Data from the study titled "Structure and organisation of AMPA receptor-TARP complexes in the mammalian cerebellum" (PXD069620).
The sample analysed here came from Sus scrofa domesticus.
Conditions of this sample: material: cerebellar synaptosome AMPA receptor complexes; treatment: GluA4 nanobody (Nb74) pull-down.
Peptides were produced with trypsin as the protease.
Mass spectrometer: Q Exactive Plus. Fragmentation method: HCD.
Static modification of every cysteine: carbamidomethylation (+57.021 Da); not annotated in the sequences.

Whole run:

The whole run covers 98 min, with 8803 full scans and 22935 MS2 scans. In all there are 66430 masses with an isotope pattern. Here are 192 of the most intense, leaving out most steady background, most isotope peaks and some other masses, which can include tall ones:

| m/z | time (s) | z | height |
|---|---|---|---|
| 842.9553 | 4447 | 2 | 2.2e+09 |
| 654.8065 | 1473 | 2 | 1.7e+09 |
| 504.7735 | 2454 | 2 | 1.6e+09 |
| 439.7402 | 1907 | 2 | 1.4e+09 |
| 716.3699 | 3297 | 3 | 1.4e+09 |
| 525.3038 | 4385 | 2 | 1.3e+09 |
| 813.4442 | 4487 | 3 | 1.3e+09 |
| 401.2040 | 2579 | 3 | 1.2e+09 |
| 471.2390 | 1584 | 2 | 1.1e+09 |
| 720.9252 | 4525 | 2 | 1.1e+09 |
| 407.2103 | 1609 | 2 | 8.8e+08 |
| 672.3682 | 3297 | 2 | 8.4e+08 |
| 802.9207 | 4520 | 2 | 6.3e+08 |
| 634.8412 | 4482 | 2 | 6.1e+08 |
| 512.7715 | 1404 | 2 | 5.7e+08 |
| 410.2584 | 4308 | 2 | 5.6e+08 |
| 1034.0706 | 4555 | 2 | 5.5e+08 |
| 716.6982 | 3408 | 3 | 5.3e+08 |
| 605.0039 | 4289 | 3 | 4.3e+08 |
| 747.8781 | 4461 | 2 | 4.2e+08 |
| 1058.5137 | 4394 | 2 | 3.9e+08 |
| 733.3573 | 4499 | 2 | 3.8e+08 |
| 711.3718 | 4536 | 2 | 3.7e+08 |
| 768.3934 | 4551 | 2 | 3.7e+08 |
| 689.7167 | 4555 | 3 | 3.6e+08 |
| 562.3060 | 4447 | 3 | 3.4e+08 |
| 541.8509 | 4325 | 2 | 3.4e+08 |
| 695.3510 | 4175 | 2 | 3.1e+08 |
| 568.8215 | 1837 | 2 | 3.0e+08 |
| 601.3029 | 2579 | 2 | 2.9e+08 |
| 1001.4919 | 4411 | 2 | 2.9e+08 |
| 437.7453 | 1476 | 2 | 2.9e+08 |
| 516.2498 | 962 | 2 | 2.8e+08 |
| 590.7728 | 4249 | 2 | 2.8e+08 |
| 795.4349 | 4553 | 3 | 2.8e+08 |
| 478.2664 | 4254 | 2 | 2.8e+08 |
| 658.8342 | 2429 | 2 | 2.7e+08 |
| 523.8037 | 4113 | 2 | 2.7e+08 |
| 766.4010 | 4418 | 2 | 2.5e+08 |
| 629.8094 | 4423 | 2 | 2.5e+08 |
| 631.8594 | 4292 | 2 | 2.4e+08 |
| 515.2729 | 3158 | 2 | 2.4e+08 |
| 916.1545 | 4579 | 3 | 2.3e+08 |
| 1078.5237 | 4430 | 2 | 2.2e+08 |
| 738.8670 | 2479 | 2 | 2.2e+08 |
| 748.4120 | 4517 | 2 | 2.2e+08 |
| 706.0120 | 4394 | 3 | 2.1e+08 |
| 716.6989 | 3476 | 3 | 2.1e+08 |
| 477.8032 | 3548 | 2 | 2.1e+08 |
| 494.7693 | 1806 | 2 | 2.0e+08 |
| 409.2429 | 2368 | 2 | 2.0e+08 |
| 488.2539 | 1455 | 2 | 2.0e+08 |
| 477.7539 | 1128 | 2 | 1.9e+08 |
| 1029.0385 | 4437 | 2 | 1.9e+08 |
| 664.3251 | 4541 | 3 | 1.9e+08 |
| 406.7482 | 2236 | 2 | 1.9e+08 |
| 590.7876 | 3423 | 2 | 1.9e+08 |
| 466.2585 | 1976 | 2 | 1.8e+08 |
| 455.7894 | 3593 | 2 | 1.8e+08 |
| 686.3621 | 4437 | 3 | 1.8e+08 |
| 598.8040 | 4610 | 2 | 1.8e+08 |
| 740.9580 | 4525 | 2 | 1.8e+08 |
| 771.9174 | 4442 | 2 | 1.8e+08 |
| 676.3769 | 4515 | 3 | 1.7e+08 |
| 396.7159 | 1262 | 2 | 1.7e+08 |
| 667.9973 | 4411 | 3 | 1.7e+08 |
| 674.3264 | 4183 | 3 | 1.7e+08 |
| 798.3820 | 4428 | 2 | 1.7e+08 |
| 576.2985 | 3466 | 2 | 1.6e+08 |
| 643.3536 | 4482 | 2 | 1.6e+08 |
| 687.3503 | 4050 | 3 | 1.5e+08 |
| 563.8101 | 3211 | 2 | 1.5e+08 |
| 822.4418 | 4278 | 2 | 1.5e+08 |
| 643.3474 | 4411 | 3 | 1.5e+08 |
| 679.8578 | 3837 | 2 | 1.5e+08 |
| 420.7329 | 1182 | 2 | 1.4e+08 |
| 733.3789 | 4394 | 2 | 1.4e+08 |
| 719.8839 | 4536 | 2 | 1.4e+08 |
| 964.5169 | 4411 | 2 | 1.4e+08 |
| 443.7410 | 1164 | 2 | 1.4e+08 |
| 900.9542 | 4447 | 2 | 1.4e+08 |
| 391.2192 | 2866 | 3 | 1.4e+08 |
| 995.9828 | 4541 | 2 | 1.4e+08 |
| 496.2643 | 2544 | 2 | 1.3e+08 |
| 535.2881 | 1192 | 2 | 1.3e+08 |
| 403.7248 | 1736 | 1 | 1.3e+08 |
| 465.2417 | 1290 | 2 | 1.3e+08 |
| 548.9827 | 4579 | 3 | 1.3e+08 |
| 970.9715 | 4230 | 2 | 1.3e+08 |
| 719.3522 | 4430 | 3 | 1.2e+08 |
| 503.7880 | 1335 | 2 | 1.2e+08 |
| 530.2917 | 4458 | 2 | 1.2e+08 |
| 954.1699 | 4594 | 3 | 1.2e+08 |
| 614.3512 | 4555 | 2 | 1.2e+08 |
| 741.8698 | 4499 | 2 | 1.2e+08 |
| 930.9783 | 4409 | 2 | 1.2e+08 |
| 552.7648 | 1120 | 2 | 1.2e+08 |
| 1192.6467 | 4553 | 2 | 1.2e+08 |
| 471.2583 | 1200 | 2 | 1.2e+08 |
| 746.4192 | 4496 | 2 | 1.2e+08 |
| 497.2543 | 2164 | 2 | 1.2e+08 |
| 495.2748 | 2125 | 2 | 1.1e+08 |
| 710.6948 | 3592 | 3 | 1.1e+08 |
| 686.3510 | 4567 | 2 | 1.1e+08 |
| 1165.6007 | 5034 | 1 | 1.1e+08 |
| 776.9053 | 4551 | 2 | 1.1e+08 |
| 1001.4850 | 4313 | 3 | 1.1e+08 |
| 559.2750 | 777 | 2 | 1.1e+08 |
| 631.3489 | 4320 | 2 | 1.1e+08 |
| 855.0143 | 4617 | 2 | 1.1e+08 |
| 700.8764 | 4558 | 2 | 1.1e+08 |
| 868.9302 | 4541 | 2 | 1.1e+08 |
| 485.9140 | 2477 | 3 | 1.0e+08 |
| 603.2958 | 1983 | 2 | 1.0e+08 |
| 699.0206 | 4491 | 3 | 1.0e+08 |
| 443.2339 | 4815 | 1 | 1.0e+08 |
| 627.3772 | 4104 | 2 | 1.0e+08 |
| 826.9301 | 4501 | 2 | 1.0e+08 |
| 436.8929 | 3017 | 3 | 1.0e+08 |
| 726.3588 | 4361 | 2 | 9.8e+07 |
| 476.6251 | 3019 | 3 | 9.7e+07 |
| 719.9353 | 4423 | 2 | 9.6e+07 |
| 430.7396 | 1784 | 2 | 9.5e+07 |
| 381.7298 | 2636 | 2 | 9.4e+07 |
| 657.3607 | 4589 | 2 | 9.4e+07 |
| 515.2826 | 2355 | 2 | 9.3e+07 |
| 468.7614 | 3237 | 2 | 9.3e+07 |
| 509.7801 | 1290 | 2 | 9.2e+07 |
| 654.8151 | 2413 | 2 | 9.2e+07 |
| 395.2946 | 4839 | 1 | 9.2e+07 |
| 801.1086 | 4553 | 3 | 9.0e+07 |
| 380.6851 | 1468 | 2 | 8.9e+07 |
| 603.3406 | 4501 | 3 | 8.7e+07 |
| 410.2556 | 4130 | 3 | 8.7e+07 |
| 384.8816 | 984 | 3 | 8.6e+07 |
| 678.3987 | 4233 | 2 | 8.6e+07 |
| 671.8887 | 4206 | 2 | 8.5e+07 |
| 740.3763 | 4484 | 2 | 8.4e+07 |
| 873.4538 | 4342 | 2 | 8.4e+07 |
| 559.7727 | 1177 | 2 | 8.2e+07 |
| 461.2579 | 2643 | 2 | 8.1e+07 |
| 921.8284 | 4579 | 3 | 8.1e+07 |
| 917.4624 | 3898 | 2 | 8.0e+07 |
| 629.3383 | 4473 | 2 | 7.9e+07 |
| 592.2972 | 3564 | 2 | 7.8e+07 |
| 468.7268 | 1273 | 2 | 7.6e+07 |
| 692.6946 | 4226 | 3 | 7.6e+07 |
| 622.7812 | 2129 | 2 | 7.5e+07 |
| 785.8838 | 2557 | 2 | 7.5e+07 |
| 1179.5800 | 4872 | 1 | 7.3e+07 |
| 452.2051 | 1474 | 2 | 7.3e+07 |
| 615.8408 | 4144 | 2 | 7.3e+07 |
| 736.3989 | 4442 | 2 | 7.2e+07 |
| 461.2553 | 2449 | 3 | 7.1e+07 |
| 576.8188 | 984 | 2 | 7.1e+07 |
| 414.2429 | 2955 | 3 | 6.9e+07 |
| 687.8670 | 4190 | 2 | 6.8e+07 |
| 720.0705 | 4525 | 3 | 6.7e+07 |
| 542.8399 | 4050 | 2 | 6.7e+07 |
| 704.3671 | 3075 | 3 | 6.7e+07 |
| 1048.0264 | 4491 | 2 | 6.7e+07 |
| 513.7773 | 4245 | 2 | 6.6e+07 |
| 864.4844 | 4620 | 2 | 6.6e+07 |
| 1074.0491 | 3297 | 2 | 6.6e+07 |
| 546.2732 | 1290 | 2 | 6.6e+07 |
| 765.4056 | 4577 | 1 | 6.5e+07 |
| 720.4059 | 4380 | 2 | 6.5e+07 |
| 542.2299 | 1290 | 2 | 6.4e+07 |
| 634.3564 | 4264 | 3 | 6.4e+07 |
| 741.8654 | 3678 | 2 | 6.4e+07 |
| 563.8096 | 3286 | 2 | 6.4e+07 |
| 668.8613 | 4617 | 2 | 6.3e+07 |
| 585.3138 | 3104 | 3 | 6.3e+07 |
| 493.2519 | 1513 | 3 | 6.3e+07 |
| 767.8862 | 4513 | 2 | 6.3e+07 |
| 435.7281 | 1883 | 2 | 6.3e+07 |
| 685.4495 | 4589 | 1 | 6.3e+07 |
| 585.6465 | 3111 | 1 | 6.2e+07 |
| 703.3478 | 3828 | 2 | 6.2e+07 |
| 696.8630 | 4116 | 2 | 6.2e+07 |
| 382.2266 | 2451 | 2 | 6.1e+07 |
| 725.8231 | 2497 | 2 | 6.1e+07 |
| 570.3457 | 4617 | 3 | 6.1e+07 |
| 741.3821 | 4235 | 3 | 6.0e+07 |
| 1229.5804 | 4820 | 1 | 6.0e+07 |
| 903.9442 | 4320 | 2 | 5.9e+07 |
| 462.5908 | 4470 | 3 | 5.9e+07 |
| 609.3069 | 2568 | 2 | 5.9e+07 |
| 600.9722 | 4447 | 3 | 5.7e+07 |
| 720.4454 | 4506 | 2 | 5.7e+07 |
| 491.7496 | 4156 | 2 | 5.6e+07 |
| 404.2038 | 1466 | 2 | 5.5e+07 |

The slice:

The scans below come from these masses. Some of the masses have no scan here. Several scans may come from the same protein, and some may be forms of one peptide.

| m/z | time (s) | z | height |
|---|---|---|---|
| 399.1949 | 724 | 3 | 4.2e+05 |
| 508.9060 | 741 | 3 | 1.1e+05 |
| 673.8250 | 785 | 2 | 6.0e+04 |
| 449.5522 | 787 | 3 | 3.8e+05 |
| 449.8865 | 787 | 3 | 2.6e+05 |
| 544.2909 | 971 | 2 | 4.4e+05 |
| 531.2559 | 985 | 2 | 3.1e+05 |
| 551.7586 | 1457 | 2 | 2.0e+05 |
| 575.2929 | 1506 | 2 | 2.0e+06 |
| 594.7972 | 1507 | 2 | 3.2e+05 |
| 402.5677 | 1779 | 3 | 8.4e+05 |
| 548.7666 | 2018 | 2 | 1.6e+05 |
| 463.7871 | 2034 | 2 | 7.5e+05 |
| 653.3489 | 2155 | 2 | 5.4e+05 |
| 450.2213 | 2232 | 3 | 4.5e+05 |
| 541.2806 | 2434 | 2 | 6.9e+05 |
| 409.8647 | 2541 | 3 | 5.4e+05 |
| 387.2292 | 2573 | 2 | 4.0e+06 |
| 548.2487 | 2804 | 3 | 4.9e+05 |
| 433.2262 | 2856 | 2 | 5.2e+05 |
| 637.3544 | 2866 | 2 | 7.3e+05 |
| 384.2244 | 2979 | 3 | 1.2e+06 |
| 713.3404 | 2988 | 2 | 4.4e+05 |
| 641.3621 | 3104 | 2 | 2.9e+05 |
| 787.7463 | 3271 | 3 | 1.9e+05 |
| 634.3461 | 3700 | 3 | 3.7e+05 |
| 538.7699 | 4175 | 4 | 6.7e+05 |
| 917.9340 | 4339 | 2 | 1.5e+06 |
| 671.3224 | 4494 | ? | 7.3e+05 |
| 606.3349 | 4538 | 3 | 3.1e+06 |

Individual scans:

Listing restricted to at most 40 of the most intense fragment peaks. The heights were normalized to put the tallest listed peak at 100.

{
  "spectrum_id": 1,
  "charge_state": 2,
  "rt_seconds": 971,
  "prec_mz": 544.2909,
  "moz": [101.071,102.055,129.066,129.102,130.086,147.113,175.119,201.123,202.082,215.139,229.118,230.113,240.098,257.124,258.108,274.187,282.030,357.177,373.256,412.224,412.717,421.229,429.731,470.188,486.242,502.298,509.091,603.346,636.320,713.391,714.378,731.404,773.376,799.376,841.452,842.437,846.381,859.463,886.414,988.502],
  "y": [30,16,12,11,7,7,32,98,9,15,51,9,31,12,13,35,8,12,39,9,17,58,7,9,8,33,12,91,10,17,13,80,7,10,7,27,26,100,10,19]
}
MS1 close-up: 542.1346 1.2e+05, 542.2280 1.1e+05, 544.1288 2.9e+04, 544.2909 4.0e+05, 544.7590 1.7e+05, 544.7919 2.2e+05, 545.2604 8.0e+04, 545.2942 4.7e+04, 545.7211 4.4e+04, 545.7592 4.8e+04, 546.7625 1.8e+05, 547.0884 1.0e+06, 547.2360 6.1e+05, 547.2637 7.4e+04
Marked peaks: y1 175.12, y2 274.19, y3 373.26, y4 502.30, y5 603.35, y6 731.40, y7 859.46, y8 988.50, b2 229.12, b3 357.18, y6-18 713.39, y6-17 714.38, y7-18 841.45, y7-17 842.44, y7-18^2 421.23, y8-17^2 486.24, a2 201.12, internal QT 230.11, internal EQ-18 240.10, internal QQ 257.12, internal EQ 258.11, immonium Q 101.07, immonium E 102.06
Peptide: VEQQTEVVR (99%)
Source protein: Anillin (ANLN, A0A4X1W7V9)

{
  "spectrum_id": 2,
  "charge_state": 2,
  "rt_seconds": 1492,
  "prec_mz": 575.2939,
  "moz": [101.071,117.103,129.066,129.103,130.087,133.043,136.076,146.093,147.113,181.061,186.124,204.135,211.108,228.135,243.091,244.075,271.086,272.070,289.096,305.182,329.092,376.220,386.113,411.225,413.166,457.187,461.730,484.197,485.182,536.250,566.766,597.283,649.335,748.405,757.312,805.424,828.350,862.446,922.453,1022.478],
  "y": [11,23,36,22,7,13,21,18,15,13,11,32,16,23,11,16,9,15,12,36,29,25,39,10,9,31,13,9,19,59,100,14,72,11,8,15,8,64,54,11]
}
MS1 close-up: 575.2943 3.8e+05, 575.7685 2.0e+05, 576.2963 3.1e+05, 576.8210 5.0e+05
Marked peaks: y1 147.11, y3 411.23, y8 922.45, y8^2 461.73, b2 228.14, y1-18 129.10, y1-17 130.09, b2-17 211.11, immonium Q 101.07, immonium Y 136.08
Peptide: VQPDEAVYTK (90%)
Source protein: Glucose-6-phosphate 1-dehydrogenase (G6PD, A0A0B8RVW4)

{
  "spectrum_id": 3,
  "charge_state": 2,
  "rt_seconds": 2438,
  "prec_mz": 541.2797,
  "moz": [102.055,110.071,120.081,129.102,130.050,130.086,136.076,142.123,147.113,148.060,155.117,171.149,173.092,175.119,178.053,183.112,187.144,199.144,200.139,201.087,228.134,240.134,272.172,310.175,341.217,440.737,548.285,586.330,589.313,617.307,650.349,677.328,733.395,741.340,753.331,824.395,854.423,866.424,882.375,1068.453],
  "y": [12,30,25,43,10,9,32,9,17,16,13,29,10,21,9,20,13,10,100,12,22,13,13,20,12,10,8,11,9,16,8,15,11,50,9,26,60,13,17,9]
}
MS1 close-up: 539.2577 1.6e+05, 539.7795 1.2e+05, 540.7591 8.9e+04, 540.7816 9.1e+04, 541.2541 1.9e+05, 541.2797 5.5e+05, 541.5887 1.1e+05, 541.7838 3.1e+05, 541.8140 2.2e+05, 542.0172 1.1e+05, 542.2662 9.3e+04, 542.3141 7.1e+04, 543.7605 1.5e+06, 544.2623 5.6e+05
Marked peaks: y1 147.11, y2 310.18, y6 741.34, y7 854.42, b2 228.13, b3 341.22, y1-18 129.10, y1-17 130.09, a2 200.14, immonium E 102.06, immonium Y 136.08
Peptide: NLLSNTEYK (95%)
Source protein: Collagen alpha-1(XIV) chain (A0A480NIR7)

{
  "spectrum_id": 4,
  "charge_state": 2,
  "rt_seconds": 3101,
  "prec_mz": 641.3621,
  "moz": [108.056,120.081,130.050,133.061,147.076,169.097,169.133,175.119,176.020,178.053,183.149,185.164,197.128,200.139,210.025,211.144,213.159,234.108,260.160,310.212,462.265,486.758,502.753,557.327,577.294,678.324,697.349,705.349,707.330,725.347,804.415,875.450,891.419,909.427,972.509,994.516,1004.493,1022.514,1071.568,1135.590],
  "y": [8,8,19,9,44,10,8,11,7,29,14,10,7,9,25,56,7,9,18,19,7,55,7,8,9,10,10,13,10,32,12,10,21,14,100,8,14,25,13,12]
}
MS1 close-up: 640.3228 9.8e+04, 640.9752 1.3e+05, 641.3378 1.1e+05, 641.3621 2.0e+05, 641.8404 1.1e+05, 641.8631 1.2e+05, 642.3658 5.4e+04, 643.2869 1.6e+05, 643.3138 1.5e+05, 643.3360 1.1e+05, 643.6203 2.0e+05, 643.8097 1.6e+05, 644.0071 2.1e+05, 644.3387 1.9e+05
Marked peaks: y1 175.12, y4 462.27, y5 577.29, y6 705.35, y7 804.42, y8 875.45, y9 972.51, y9^2 486.76, y10 1071.57, b2 211.14, b3 310.21, a2 183.15, internal PA 169.10, internal PV-28 169.13, internal PV 197.13
Peptide: LPVPAVQDTVSR (99%)
Source protein: carnitine O-palmitoyltransferase (CPT1A, A0A0B8RVZ5)

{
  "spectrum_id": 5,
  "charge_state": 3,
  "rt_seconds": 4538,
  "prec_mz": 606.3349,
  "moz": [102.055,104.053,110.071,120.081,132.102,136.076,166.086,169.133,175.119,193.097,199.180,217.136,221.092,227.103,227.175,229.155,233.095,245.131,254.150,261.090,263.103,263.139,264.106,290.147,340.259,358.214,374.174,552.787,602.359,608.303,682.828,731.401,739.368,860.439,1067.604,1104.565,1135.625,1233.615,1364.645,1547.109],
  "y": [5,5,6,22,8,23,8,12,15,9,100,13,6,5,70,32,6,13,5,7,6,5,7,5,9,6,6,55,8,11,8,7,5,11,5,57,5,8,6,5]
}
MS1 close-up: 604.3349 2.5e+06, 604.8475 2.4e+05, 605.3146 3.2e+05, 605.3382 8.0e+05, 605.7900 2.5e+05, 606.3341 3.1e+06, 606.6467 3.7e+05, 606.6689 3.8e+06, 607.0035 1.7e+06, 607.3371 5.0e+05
Marked peaks: y1 175.12, y2 290.15, y5 602.36, y6 731.40, y7 860.44, y9 1104.57, y9^2 552.79, y10 1233.62, y11 1364.65, y11^2 682.83, y12^2 739.37, b2 227.18, b3 340.26, y10-18^2 608.30, a2 199.18, internal LM-28 217.14, internal EP 227.10, internal ME-28 233.10, internal LM 245.13, internal ME 261.09, internal ILM 358.21, internal LME 374.17, immonium E 102.06, immonium M 104.05, immonium F 120.08
Peptide: LIILMEPFEEALKDR (99%)
Source protein: Long-chain-fatty-acid--CoA ligase (ACSL6, A0A8D0SIH8)

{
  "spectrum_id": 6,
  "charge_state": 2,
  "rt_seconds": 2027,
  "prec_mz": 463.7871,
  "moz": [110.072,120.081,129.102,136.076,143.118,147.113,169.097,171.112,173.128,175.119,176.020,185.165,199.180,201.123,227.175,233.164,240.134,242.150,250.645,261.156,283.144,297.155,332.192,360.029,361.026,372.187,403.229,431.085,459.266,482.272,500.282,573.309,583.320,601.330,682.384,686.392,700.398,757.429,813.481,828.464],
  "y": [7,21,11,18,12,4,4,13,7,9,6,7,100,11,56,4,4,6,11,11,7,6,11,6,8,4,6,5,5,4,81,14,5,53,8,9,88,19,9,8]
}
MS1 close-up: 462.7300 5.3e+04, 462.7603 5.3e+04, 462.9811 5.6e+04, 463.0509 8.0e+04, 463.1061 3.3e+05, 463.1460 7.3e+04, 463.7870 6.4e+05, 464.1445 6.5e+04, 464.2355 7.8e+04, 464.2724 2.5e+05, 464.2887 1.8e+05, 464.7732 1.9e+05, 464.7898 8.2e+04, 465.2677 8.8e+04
Marked peaks: y1 147.11, y3 261.16, y4 332.19, y5 403.23, y6 500.28, y6^2 250.65, y7 601.33, y8 700.40, y9 813.48, b2 227.18, y1-18 129.10, y7-18 583.32, y8-18 682.38, a2 199.18, internal PA 169.10, internal VT-28 173.13, internal VT 201.12, internal PAA 240.13, internal PAAG 297.16
Peptide: LLVTPAAGGK (99%)
Source protein: Collagen alpha-1(XIV) chain (A0A480NIR7)

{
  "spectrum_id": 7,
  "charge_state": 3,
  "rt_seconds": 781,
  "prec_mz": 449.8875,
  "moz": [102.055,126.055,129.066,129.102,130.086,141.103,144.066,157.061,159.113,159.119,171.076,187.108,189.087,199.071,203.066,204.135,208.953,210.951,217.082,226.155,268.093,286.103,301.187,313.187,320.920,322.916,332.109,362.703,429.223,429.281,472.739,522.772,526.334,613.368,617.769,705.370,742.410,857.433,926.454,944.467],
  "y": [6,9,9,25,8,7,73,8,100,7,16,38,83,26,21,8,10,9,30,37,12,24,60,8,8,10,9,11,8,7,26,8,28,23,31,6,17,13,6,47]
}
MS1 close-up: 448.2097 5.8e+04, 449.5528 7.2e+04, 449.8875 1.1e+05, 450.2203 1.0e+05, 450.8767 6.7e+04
Marked peaks: y2 204.14, y3 301.19, y4 429.28, y5 526.33, y6 613.37, y7 742.41, y8 857.43, y8^2 429.22, y9 944.47, y9^2 472.74, b2 217.08, y1-18 129.10, y1-17 130.09, y2-17 187.11, y7-18^2 362.70, y9-18 926.45, b2-18 199.07, b3-18 286.10, a2 189.09, internal SD 203.07, internal PK 226.16, internal SPK 313.19, internal SDE 332.11, immonium E 102.06
Peptide: DTSVSDESPKPGK picked at isotope +1 (99%)
Source protein: Anillin (ANLN, A0A4X1W7V9)

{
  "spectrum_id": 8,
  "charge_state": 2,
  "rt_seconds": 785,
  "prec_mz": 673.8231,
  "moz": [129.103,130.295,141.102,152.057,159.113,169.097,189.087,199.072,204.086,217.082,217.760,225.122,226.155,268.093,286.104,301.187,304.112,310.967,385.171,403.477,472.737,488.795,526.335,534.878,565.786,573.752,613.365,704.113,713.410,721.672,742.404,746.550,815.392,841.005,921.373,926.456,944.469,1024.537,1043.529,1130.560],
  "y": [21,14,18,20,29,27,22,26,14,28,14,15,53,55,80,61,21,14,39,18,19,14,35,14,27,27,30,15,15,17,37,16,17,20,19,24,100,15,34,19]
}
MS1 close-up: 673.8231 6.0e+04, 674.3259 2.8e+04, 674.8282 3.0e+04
Marked peaks: y3 301.19, y5 526.34, y6 613.37, y7 742.40, y9 944.47, y9^2 472.74, y10 1043.53, y11 1130.56, y11^2 565.79, b2 217.08, b3 304.11, y1-18 129.10, y9-18 926.46, b2-18 199.07, b3-18 286.10, b4-18 385.17, a2 189.09, internal PK 226.16
Peptide: DTSVSDESPKPGK (99%)
Source protein: Anillin (ANLN, A0A4X1W7V9)

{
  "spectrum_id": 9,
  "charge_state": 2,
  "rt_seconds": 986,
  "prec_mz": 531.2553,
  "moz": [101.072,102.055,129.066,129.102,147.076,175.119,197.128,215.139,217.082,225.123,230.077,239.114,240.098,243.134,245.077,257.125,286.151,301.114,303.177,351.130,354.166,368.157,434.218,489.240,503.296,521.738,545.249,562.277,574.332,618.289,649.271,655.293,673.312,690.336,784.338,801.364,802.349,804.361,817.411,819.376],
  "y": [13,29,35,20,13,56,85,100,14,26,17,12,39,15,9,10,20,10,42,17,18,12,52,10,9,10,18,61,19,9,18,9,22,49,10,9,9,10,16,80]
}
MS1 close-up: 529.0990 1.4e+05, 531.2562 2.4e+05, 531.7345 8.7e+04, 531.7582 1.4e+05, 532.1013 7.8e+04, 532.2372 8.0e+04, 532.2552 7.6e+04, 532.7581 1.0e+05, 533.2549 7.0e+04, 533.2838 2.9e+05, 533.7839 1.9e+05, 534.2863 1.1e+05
Marked peaks: y1 175.12, y2 303.18, y3 434.22, y4 562.28, y5 690.34, y6 819.38, b2 243.13, y2-17 286.15, y4-17 545.25, y5-17 673.31, y6-18 801.36, y6-17 802.35, b2-18 225.12, b3-18 354.17, a1 102.06, a2 215.14, internal QQ 257.13, immonium Q 101.07
Peptide: EIEQQMQR (99%)
Source protein: carnitine O-palmitoyltransferase (CPT1A, A0A0B8RVZ5)

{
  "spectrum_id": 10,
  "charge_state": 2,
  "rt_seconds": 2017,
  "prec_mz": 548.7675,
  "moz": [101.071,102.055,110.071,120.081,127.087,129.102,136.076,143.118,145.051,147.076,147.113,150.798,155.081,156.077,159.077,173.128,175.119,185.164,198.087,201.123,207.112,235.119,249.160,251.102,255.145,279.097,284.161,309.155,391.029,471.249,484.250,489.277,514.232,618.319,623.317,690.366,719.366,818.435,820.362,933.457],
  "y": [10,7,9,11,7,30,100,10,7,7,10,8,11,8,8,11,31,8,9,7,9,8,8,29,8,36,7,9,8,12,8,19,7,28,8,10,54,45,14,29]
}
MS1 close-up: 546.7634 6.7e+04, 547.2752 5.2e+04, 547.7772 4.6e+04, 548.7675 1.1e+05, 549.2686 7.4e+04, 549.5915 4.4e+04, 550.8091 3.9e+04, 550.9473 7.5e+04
Marked peaks: y1 175.12, y4 489.28, y5 618.32, y6 719.37, y7 818.44, y8 933.46, b2 279.10, a2 251.10, internal VT-28 173.13, internal VT 201.12, immonium E 102.06, immonium Y 136.08
Peptide: YDVTENSLR (99%)
Source protein: Collagen alpha-1(XIV) chain (A0A480NIR7)

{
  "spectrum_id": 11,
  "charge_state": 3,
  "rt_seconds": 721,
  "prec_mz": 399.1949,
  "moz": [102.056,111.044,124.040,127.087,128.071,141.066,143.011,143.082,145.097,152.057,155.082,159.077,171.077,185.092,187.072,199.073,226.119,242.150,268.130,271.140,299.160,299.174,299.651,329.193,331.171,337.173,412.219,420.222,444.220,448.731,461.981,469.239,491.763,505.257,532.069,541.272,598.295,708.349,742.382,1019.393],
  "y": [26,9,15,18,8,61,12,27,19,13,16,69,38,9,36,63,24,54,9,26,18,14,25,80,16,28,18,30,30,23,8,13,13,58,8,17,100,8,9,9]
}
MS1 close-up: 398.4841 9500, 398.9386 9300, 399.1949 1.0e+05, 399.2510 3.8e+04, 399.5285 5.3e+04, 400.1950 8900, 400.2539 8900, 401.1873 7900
Marked peaks: y3 329.19, y4 444.22, y5 541.27, y5^2 271.14, y8^2 420.22, y9^2 448.73, y10^2 505.26, y10^3 337.17, b2 187.07, a2 159.08, internal GP-28 127.09, internal P(+15.99)G-28 143.08, internal GP 155.08, internal P(+15.99)G 171.08, internal P(+15.99)K 242.15, internal GP(+15.99)K 299.17, internal P(+15.99)GP(+15.99)K 412.22, internal P(+15.99)GP(+15.99)KG 469.24, immonium E 102.06
Peptide: GEP(+15.99)GP(+15.99)KGPDGPR (75%)
Source protein: Collagen alpha-1(XIV) chain (A0A480NIR7), if the peptide is right

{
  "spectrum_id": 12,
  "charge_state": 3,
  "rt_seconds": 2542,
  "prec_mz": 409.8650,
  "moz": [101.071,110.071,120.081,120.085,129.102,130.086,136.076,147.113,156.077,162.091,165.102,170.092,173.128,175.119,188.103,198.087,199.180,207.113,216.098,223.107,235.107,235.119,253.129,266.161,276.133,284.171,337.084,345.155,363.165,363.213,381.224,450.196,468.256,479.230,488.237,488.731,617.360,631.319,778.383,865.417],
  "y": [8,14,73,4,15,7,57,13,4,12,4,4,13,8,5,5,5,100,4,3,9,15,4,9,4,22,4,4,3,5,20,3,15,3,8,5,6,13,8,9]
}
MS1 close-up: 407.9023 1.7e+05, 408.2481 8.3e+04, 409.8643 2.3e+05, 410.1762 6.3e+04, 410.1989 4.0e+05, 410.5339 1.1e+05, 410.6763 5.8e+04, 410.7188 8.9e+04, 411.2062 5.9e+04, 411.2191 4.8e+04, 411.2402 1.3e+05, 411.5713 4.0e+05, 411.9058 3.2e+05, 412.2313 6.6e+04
Marked peaks: y1 147.11, y2 284.17, y3 381.22, y4 468.26, y5 631.32, y6 778.38, y7 865.42, b2 235.11, b3 363.17, b4 450.20, y1-18 129.10, y1-17 130.09, y2-18 266.16, y3-18 363.21, y8-18^2 488.24, y8-17^2 488.73, b3-18 345.16, a2 207.11, internal QS-28 188.10, internal QS-18 198.09, internal QS 216.10, internal PH 235.12, internal FQ 276.13, immonium Q 101.07, immonium H 110.07, immonium F 120.08, immonium Y 136.08
Peptide: SFQSFYSPHK (99%)
Source protein: Syntaxin-binding protein 1 (A0A8D0N3W7)

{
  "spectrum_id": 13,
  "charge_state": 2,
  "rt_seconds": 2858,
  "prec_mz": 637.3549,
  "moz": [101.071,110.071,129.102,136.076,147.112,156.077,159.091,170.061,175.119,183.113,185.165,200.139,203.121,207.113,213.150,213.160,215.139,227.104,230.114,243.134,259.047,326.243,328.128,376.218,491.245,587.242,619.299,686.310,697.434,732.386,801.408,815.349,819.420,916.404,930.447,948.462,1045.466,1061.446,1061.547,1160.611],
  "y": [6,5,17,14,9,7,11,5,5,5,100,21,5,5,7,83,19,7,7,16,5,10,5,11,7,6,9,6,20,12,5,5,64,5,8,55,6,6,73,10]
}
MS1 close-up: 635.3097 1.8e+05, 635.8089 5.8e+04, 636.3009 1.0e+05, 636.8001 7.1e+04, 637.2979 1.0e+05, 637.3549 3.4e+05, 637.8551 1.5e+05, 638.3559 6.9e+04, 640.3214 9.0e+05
Marked peaks: y1 147.11, y3 376.22, y4 491.25, y5 619.30, y6 732.39, y7 819.42, y8 948.46, y9 1061.55, y10 1160.61, b2 213.16, b3 326.24, y1-18 129.10, y7-18 801.41, y8-18 930.45, a2 185.17, internal IE-28 215.14, internal TQ 230.11, internal IE 243.13, immonium Q 101.07
Peptide: IVIESLQDTQK (99%)
Source protein: Collagen alpha-1(XIV) chain (A0A480NIR7)

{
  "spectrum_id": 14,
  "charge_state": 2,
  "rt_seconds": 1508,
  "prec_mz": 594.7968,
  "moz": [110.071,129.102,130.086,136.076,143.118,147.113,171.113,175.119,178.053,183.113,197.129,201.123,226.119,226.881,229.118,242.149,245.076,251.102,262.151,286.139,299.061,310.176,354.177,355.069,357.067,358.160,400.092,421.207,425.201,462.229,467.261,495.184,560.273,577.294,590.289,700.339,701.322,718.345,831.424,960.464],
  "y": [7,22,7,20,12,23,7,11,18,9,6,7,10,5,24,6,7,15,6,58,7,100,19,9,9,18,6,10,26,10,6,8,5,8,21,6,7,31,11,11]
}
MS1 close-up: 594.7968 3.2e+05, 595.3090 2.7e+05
Marked peaks: y1 175.12, y2 262.15, y6 590.29, y7 718.35, y8 831.42, y9 960.46, b2 229.12, b3 358.16, y7-18 700.34, y7-17 701.32, a2 201.12
Peptide: LDELQGEAASR (99%)
Source protein: Golgin A3 (GOLGA3, A0A4X1UVB0)

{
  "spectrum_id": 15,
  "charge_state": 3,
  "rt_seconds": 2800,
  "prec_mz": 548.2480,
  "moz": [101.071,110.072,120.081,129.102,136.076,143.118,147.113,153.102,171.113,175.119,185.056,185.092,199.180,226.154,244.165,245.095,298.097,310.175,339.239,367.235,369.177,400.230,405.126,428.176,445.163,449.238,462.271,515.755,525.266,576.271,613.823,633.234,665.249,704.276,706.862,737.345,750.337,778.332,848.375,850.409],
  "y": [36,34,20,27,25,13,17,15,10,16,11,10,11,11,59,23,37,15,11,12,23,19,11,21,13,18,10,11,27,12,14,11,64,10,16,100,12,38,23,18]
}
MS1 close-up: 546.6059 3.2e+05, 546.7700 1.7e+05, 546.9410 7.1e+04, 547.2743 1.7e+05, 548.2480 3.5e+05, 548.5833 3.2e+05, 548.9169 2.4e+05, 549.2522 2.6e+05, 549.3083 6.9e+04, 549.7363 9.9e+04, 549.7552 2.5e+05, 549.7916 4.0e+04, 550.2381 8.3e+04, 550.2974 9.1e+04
Marked peaks: y1 147.11, y2 310.18, y4 525.27, y6 737.35, y6^2 369.18, b2 298.10, b3 445.16, b5 665.25, b6 778.33, y1-18 129.10, y7-17 848.38, a6 750.34, internal GL-28 143.12, internal GL 171.11, internal QPDS 428.18, immonium Q 101.07, immonium H 110.07, immonium F 120.08, immonium Y 136.08
Peptide: HCFYGLQPDSQYK (99%)
Source protein: Collagen alpha-1(XIV) chain (A0A480NIR7)

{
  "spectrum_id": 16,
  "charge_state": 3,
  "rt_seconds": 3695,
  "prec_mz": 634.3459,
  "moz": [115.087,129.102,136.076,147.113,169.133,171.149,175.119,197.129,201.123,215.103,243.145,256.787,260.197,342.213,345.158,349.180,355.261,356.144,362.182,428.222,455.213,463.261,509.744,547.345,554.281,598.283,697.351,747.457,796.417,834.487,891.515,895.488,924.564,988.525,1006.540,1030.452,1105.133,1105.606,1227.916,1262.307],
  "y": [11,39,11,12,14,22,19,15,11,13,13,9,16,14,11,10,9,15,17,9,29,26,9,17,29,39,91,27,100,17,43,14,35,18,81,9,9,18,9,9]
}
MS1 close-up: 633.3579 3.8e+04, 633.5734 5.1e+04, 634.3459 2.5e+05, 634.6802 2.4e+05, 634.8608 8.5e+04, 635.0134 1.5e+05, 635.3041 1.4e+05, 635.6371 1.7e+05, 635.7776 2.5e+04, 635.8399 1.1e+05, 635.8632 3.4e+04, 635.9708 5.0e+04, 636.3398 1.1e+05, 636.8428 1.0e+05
Marked peaks: y1 147.11, y2 260.20, y5 547.35, y7 747.46, y8 834.49, y9 891.52, y10 1006.54, y11 1105.61, b3 243.15, b6 598.28, b7 697.35, b7^2 349.18, b8 796.42, b9 895.49, y1-18 129.10, y10-18 988.53, internal SI 201.12, internal VD 215.10, internal PEE 356.14, internal PEEV 455.21, internal PEEVV 554.28
Peptide: GGKPEEVVVDGSISSTVLK (99%)
Source protein: Collagen alpha-1(XIV) chain (A0A480NIR7)

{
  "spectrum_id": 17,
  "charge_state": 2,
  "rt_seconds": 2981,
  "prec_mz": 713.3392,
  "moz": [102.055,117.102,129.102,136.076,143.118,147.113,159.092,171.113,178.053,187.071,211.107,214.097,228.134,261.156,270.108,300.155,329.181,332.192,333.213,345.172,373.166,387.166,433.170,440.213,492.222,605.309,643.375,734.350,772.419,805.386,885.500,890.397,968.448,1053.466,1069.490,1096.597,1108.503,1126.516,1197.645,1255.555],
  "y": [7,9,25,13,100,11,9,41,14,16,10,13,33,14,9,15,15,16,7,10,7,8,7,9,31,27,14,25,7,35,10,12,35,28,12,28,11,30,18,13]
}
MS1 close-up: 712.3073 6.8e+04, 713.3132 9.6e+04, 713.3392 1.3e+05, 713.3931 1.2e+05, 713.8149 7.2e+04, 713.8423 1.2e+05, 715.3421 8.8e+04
Marked peaks: y1 147.11, y2 261.16, y3 332.19, y4 492.22, y5 605.31, y6 734.35, y7 805.39, y8 968.45, y9 1069.49, y10 1126.52, y11 1255.56, b2 171.11, b3 300.16, y1-18 129.10, y10-18 1108.50, b5-18 440.21, a2 143.12, internal EG 187.07, immonium E 102.06, immonium Y 136.08
Peptide: GIEGTYAELCANK (99%)
Source protein: Long-chain-fatty-acid--CoA ligase (ACSL6, A0A8D0SIH8)

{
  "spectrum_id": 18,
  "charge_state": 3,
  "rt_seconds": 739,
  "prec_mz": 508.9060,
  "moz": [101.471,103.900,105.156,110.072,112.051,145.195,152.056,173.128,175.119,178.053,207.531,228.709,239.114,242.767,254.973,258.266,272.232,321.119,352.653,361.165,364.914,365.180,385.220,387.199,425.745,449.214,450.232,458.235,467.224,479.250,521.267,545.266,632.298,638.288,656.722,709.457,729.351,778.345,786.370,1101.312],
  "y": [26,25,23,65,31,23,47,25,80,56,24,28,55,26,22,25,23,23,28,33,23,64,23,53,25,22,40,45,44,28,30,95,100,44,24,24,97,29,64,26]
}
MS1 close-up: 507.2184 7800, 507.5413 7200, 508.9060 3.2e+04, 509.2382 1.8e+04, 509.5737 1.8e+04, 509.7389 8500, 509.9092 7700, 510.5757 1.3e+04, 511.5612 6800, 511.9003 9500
Marked peaks: y1 175.12, y3 387.20, y4 458.24, y5 545.27, y6 632.30, y7 729.35, y7^2 365.18, y8 786.37, b2 239.11, b4 467.22, b6 638.29, b4-18 449.21, b7-18^2 361.17, b8-18 778.35, immonium H 110.07
Peptide: HTVENGTGPSSAPDR (99%)
Source protein: Solute carrier family 24 member 3 (SLC24A3, A0A8D1L464)

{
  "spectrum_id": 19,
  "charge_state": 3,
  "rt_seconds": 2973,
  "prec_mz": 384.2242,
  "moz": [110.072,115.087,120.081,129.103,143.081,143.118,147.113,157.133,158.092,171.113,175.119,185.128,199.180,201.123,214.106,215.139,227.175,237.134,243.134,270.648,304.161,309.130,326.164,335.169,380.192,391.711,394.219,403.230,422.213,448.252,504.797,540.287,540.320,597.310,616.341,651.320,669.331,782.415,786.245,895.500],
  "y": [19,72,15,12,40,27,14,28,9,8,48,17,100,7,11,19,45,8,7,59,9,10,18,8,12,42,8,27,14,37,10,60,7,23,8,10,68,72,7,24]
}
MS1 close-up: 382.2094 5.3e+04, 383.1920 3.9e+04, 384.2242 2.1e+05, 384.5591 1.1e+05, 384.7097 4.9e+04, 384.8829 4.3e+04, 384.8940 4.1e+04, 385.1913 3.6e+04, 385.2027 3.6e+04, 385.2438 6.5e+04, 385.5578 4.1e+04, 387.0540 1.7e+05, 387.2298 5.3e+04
Marked peaks: y1 175.12, y2 304.16, y3 403.23, y4 540.29, y4^2 270.65, y5 669.33, y5^2 335.17, y6 782.42, y6^2 391.71, y7 895.50, y7^2 448.25, y8^2 504.80, b2 143.08, y1-17 158.09, y5-18 651.32, y5-18^2 326.16, a2 115.09, internal AL-28 157.13, internal AL 185.13, internal LL-28 199.18, internal LE-28 215.14, internal LL 227.18, internal HV 237.13, internal LE 243.13, internal LEH 380.19, immonium H 110.07
Peptide: AALLLEHVER (99%)
Source protein: Long-chain-fatty-acid--CoA ligase (ACSL6, A0A8D0SIH8)

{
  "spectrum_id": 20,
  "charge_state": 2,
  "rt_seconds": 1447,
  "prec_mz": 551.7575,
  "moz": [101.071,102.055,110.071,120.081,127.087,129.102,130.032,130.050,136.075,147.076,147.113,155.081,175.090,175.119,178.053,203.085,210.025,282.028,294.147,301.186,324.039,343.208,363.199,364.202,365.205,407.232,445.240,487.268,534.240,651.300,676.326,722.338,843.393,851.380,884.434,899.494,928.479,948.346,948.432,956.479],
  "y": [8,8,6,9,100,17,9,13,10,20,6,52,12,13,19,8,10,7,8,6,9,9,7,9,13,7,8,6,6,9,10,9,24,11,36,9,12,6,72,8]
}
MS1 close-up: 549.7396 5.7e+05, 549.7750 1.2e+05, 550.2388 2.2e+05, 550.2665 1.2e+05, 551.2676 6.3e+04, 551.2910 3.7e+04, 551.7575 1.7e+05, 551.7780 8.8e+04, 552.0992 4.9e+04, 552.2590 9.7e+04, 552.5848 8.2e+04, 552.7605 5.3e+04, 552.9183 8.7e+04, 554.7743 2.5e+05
Marked peaks: y1 147.11, y2 294.15, y3 407.23, y5 651.30, y6 722.34, y7 851.38, y8 948.43, b2 155.08, y1-18 129.10, y8-64 884.43, a2 127.09, immonium E 102.06
Peptide: GPPEADELM(+15.99)K (99%)
Source protein: Glucose-6-phosphate 1-dehydrogenase (G6PD, A0A0B8RVW4)

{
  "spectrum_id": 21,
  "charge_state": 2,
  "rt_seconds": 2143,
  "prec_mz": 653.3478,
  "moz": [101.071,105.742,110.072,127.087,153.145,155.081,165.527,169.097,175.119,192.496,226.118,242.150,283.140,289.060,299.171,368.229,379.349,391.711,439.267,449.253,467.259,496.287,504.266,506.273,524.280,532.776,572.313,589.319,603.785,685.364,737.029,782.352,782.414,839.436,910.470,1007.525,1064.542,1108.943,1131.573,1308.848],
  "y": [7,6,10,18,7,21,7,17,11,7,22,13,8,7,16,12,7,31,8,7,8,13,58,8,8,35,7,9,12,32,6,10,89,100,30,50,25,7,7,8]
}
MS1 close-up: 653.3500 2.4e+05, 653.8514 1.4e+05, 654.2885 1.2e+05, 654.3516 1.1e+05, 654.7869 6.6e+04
Marked peaks: y1 175.12, y6 572.31, y7 685.36, y8 782.41, y8^2 391.71, y9 839.44, y10 910.47, y11 1007.53, y11^2 504.27, y12 1064.54, y12^2 532.78, y13^2 589.32, b3 242.15, b4 299.17, b6 467.26, b7 524.28, b14 1131.57, b6-18 449.25, b7-18 506.27, a2 101.07, a6 439.27, a7 496.29, internal GP-28 127.09, internal GP 155.08, internal PA 169.10, internal GPA 226.12, internal GPAG 283.14
Peptide: GALGPAGPP(+15.99)GGP(+15.99)GLR (75%)
Source protein: Collagen alpha-1(XIV) chain (A0A480NIR7), if the peptide is right

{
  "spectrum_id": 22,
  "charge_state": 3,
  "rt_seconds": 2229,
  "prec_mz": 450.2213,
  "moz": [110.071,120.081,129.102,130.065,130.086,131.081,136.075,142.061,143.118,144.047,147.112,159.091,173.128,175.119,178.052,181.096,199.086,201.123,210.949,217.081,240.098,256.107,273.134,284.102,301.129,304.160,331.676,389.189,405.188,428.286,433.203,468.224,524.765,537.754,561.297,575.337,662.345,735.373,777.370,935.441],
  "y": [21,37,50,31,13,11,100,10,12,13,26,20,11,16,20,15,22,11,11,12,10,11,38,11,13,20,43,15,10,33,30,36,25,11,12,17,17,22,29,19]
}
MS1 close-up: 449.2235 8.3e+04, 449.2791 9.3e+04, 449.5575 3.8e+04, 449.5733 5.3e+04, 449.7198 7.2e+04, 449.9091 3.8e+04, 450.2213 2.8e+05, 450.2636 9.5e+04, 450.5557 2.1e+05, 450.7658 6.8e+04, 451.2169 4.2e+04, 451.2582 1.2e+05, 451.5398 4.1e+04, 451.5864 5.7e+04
Marked peaks: y1 175.12, y2 304.16, y3 433.20, y4 561.30, y5 662.35, y5^2 331.68, y6 777.37, y6^2 389.19, y8 935.44, y8^2 468.22, y9^2 524.77, b2 301.13, b2-17 284.10, a2 273.13, immonium W 159.09
Peptide: NWLSADTKEER (99%)
Source protein: Anillin (ANLN, A0A4X1W7V9)

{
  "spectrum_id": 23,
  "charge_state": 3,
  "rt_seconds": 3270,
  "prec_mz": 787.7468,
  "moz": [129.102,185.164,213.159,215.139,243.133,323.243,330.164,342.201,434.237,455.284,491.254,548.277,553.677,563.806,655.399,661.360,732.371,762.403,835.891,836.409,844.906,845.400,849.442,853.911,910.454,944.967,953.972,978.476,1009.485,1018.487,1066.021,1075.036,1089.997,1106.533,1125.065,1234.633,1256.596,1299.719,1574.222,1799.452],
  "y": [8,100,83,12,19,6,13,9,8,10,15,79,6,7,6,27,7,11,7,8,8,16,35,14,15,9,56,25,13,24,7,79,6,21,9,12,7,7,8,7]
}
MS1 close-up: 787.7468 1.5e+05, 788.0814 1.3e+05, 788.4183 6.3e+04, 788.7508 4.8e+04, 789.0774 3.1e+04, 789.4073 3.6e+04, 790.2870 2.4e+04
Marked peaks: y4 434.24, y5 491.25, y6 548.28, y7 661.36, y8 762.40, y9 849.44, y10 978.48, y11 1106.53, y12 1234.63, y14^2 732.37, y16^2 853.91, y17^2 910.45, y18^2 953.97, y19^2 1018.49, y20^2 1075.04, b2 213.16, b4 455.28, b6 655.40, y16-18^2 844.91, y16-17^2 845.40, y18-18^2 944.97, y19-18^2 1009.49, y20-18^2 1066.02, a2 185.16, internal TL 215.14, internal IE 243.13, internal IES 330.16, internal VIE 342.20
Peptide: IVIESLQDTQKQESTLGGGTTR (99%)
Source protein: Collagen alpha-1(XIV) chain (A0A480NIR7)

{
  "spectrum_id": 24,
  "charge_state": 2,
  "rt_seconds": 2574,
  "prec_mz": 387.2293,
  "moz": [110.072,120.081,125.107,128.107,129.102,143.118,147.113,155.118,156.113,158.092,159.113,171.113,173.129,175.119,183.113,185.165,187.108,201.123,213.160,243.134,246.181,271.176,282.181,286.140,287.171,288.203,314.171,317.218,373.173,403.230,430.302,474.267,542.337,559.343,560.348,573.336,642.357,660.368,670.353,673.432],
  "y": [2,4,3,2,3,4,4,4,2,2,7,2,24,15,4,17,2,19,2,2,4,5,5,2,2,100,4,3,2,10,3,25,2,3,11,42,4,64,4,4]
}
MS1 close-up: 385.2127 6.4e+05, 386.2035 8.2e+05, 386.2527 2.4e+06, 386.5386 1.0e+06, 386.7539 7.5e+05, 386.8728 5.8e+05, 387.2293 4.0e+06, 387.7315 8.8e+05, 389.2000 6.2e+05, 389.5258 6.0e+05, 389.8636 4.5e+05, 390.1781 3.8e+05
Marked peaks: y1 175.12, y2 288.20, y3 403.23, y4 474.27, y5 573.34, y5^2 287.17, y6 660.37, b2 201.12, y1-17 158.09, y2-17 271.18, y6-18 642.36, b2-18 183.11, b3-18 282.18, a2 173.13, internal VA-28 143.12, internal SV-28 159.11, internal VA 171.11, internal SV 187.11, internal VAD 286.14, internal SVAD 373.17
Peptide: LSVADIR (99%)
Source protein: Glucose-6-phosphate 1-dehydrogenase (G6PD, A0A0B8RVW4)

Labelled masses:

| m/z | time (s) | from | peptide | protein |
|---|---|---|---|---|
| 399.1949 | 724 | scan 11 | GEP(+15.99)GP(+15.99)KGPDGPR (uncertain) | Collagen alpha-1(XIV) chain (A0A480NIR7), if the peptide is right |
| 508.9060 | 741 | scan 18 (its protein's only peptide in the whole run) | HTVENGTGPSSAPDR | SLC24A3 (rests on one peptide) |
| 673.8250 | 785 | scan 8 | DTSVSDESPKPGK | ANLN |
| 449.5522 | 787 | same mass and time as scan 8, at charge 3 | DTSVSDESPKPGK | ANLN |
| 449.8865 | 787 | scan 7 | DTSVSDESPKPGK picked at isotope +1 | ANLN |
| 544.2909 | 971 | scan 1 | VEQQTEVVR | ANLN |
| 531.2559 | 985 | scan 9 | EIEQQMQR | CPT1A |
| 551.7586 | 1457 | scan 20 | GPPEADELM(+15.99)K | G6PD |
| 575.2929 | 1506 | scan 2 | VQPDEAVYTK | G6PD |
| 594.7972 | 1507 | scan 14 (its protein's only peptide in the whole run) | LDELQGEAASR | GOLGA3 (rests on one peptide) |
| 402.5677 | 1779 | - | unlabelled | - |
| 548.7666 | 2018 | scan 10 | YDVTENSLR | Collagen alpha-1(XIV) chain (A0A480NIR7) |
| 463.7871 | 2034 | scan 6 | LLVTPAAGGK | Collagen alpha-1(XIV) chain (A0A480NIR7) |
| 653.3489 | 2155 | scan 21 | GALGPAGPP(+15.99)GGP(+15.99)GLR (uncertain) | Collagen alpha-1(XIV) chain (A0A480NIR7), if the peptide is right |
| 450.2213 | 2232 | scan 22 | NWLSADTKEER | ANLN |
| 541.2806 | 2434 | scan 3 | NLLSNTEYK | Collagen alpha-1(XIV) chain (A0A480NIR7) |
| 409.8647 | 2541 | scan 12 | SFQSFYSPHK | Syntaxin-binding protein 1 (A0A8D0N3W7) |
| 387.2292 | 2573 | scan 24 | LSVADIR | G6PD |
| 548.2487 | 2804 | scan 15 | HCFYGLQPDSQYK | Collagen alpha-1(XIV) chain (A0A480NIR7) |
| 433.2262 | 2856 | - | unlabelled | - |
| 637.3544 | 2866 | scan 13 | IVIESLQDTQK | Collagen alpha-1(XIV) chain (A0A480NIR7) |
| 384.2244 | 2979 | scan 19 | AALLLEHVER | ACSL6 |
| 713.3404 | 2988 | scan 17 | GIEGTYAELCANK | ACSL6 |
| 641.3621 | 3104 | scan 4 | LPVPAVQDTVSR | CPT1A |
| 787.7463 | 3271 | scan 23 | IVIESLQDTQKQESTLGGGTTR | Collagen alpha-1(XIV) chain (A0A480NIR7) |
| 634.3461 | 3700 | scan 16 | GGKPEEVVVDGSISSTVLK | Collagen alpha-1(XIV) chain (A0A480NIR7) |
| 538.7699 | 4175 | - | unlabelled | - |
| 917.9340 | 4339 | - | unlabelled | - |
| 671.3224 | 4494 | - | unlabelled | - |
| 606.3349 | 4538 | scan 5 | LIILMEPFEEALKDR | ACSL6 |

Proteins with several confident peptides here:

- Scans 1, 7, 8 and 22: 3 peptides of Anillin (ANLN, A0A4X1W7V9). These scans cover residues 554-562, 650-662 and 1111-1121 of its 1150 residues.
- Scans 2, 20 and 24: 3 peptides of Glucose-6-phosphate 1-dehydrogenase (G6PD, A0A0B8RVW4). These scans cover residues 75-81, 394-403 and 488-497 of its 515 residues.
- Scans 3, 6, 10, 13, 15, 16 and 23: 7 peptides of Collagen alpha-1(XIV) chain (A0A480NIR7). These scans cover residues 62-71, 392-410, 452-460, 797-805 and 950-984 of its 1796 residues. Scans 11 and 21 may belong here too.
- Scans 4 and 9: 2 peptides of carnitine O-palmitoyltransferase (CPT1A, A0A0B8RVZ5). These scans cover residues 174-185 and 357-364 of its 772 residues.
- Scans 5, 17 and 19: 3 peptides of Long-chain-fatty-acid--CoA ligase (ACSL6, A0A8D0SIH8). These scans cover residues 231-240, 248-262 and 641-653 of its 722 residues.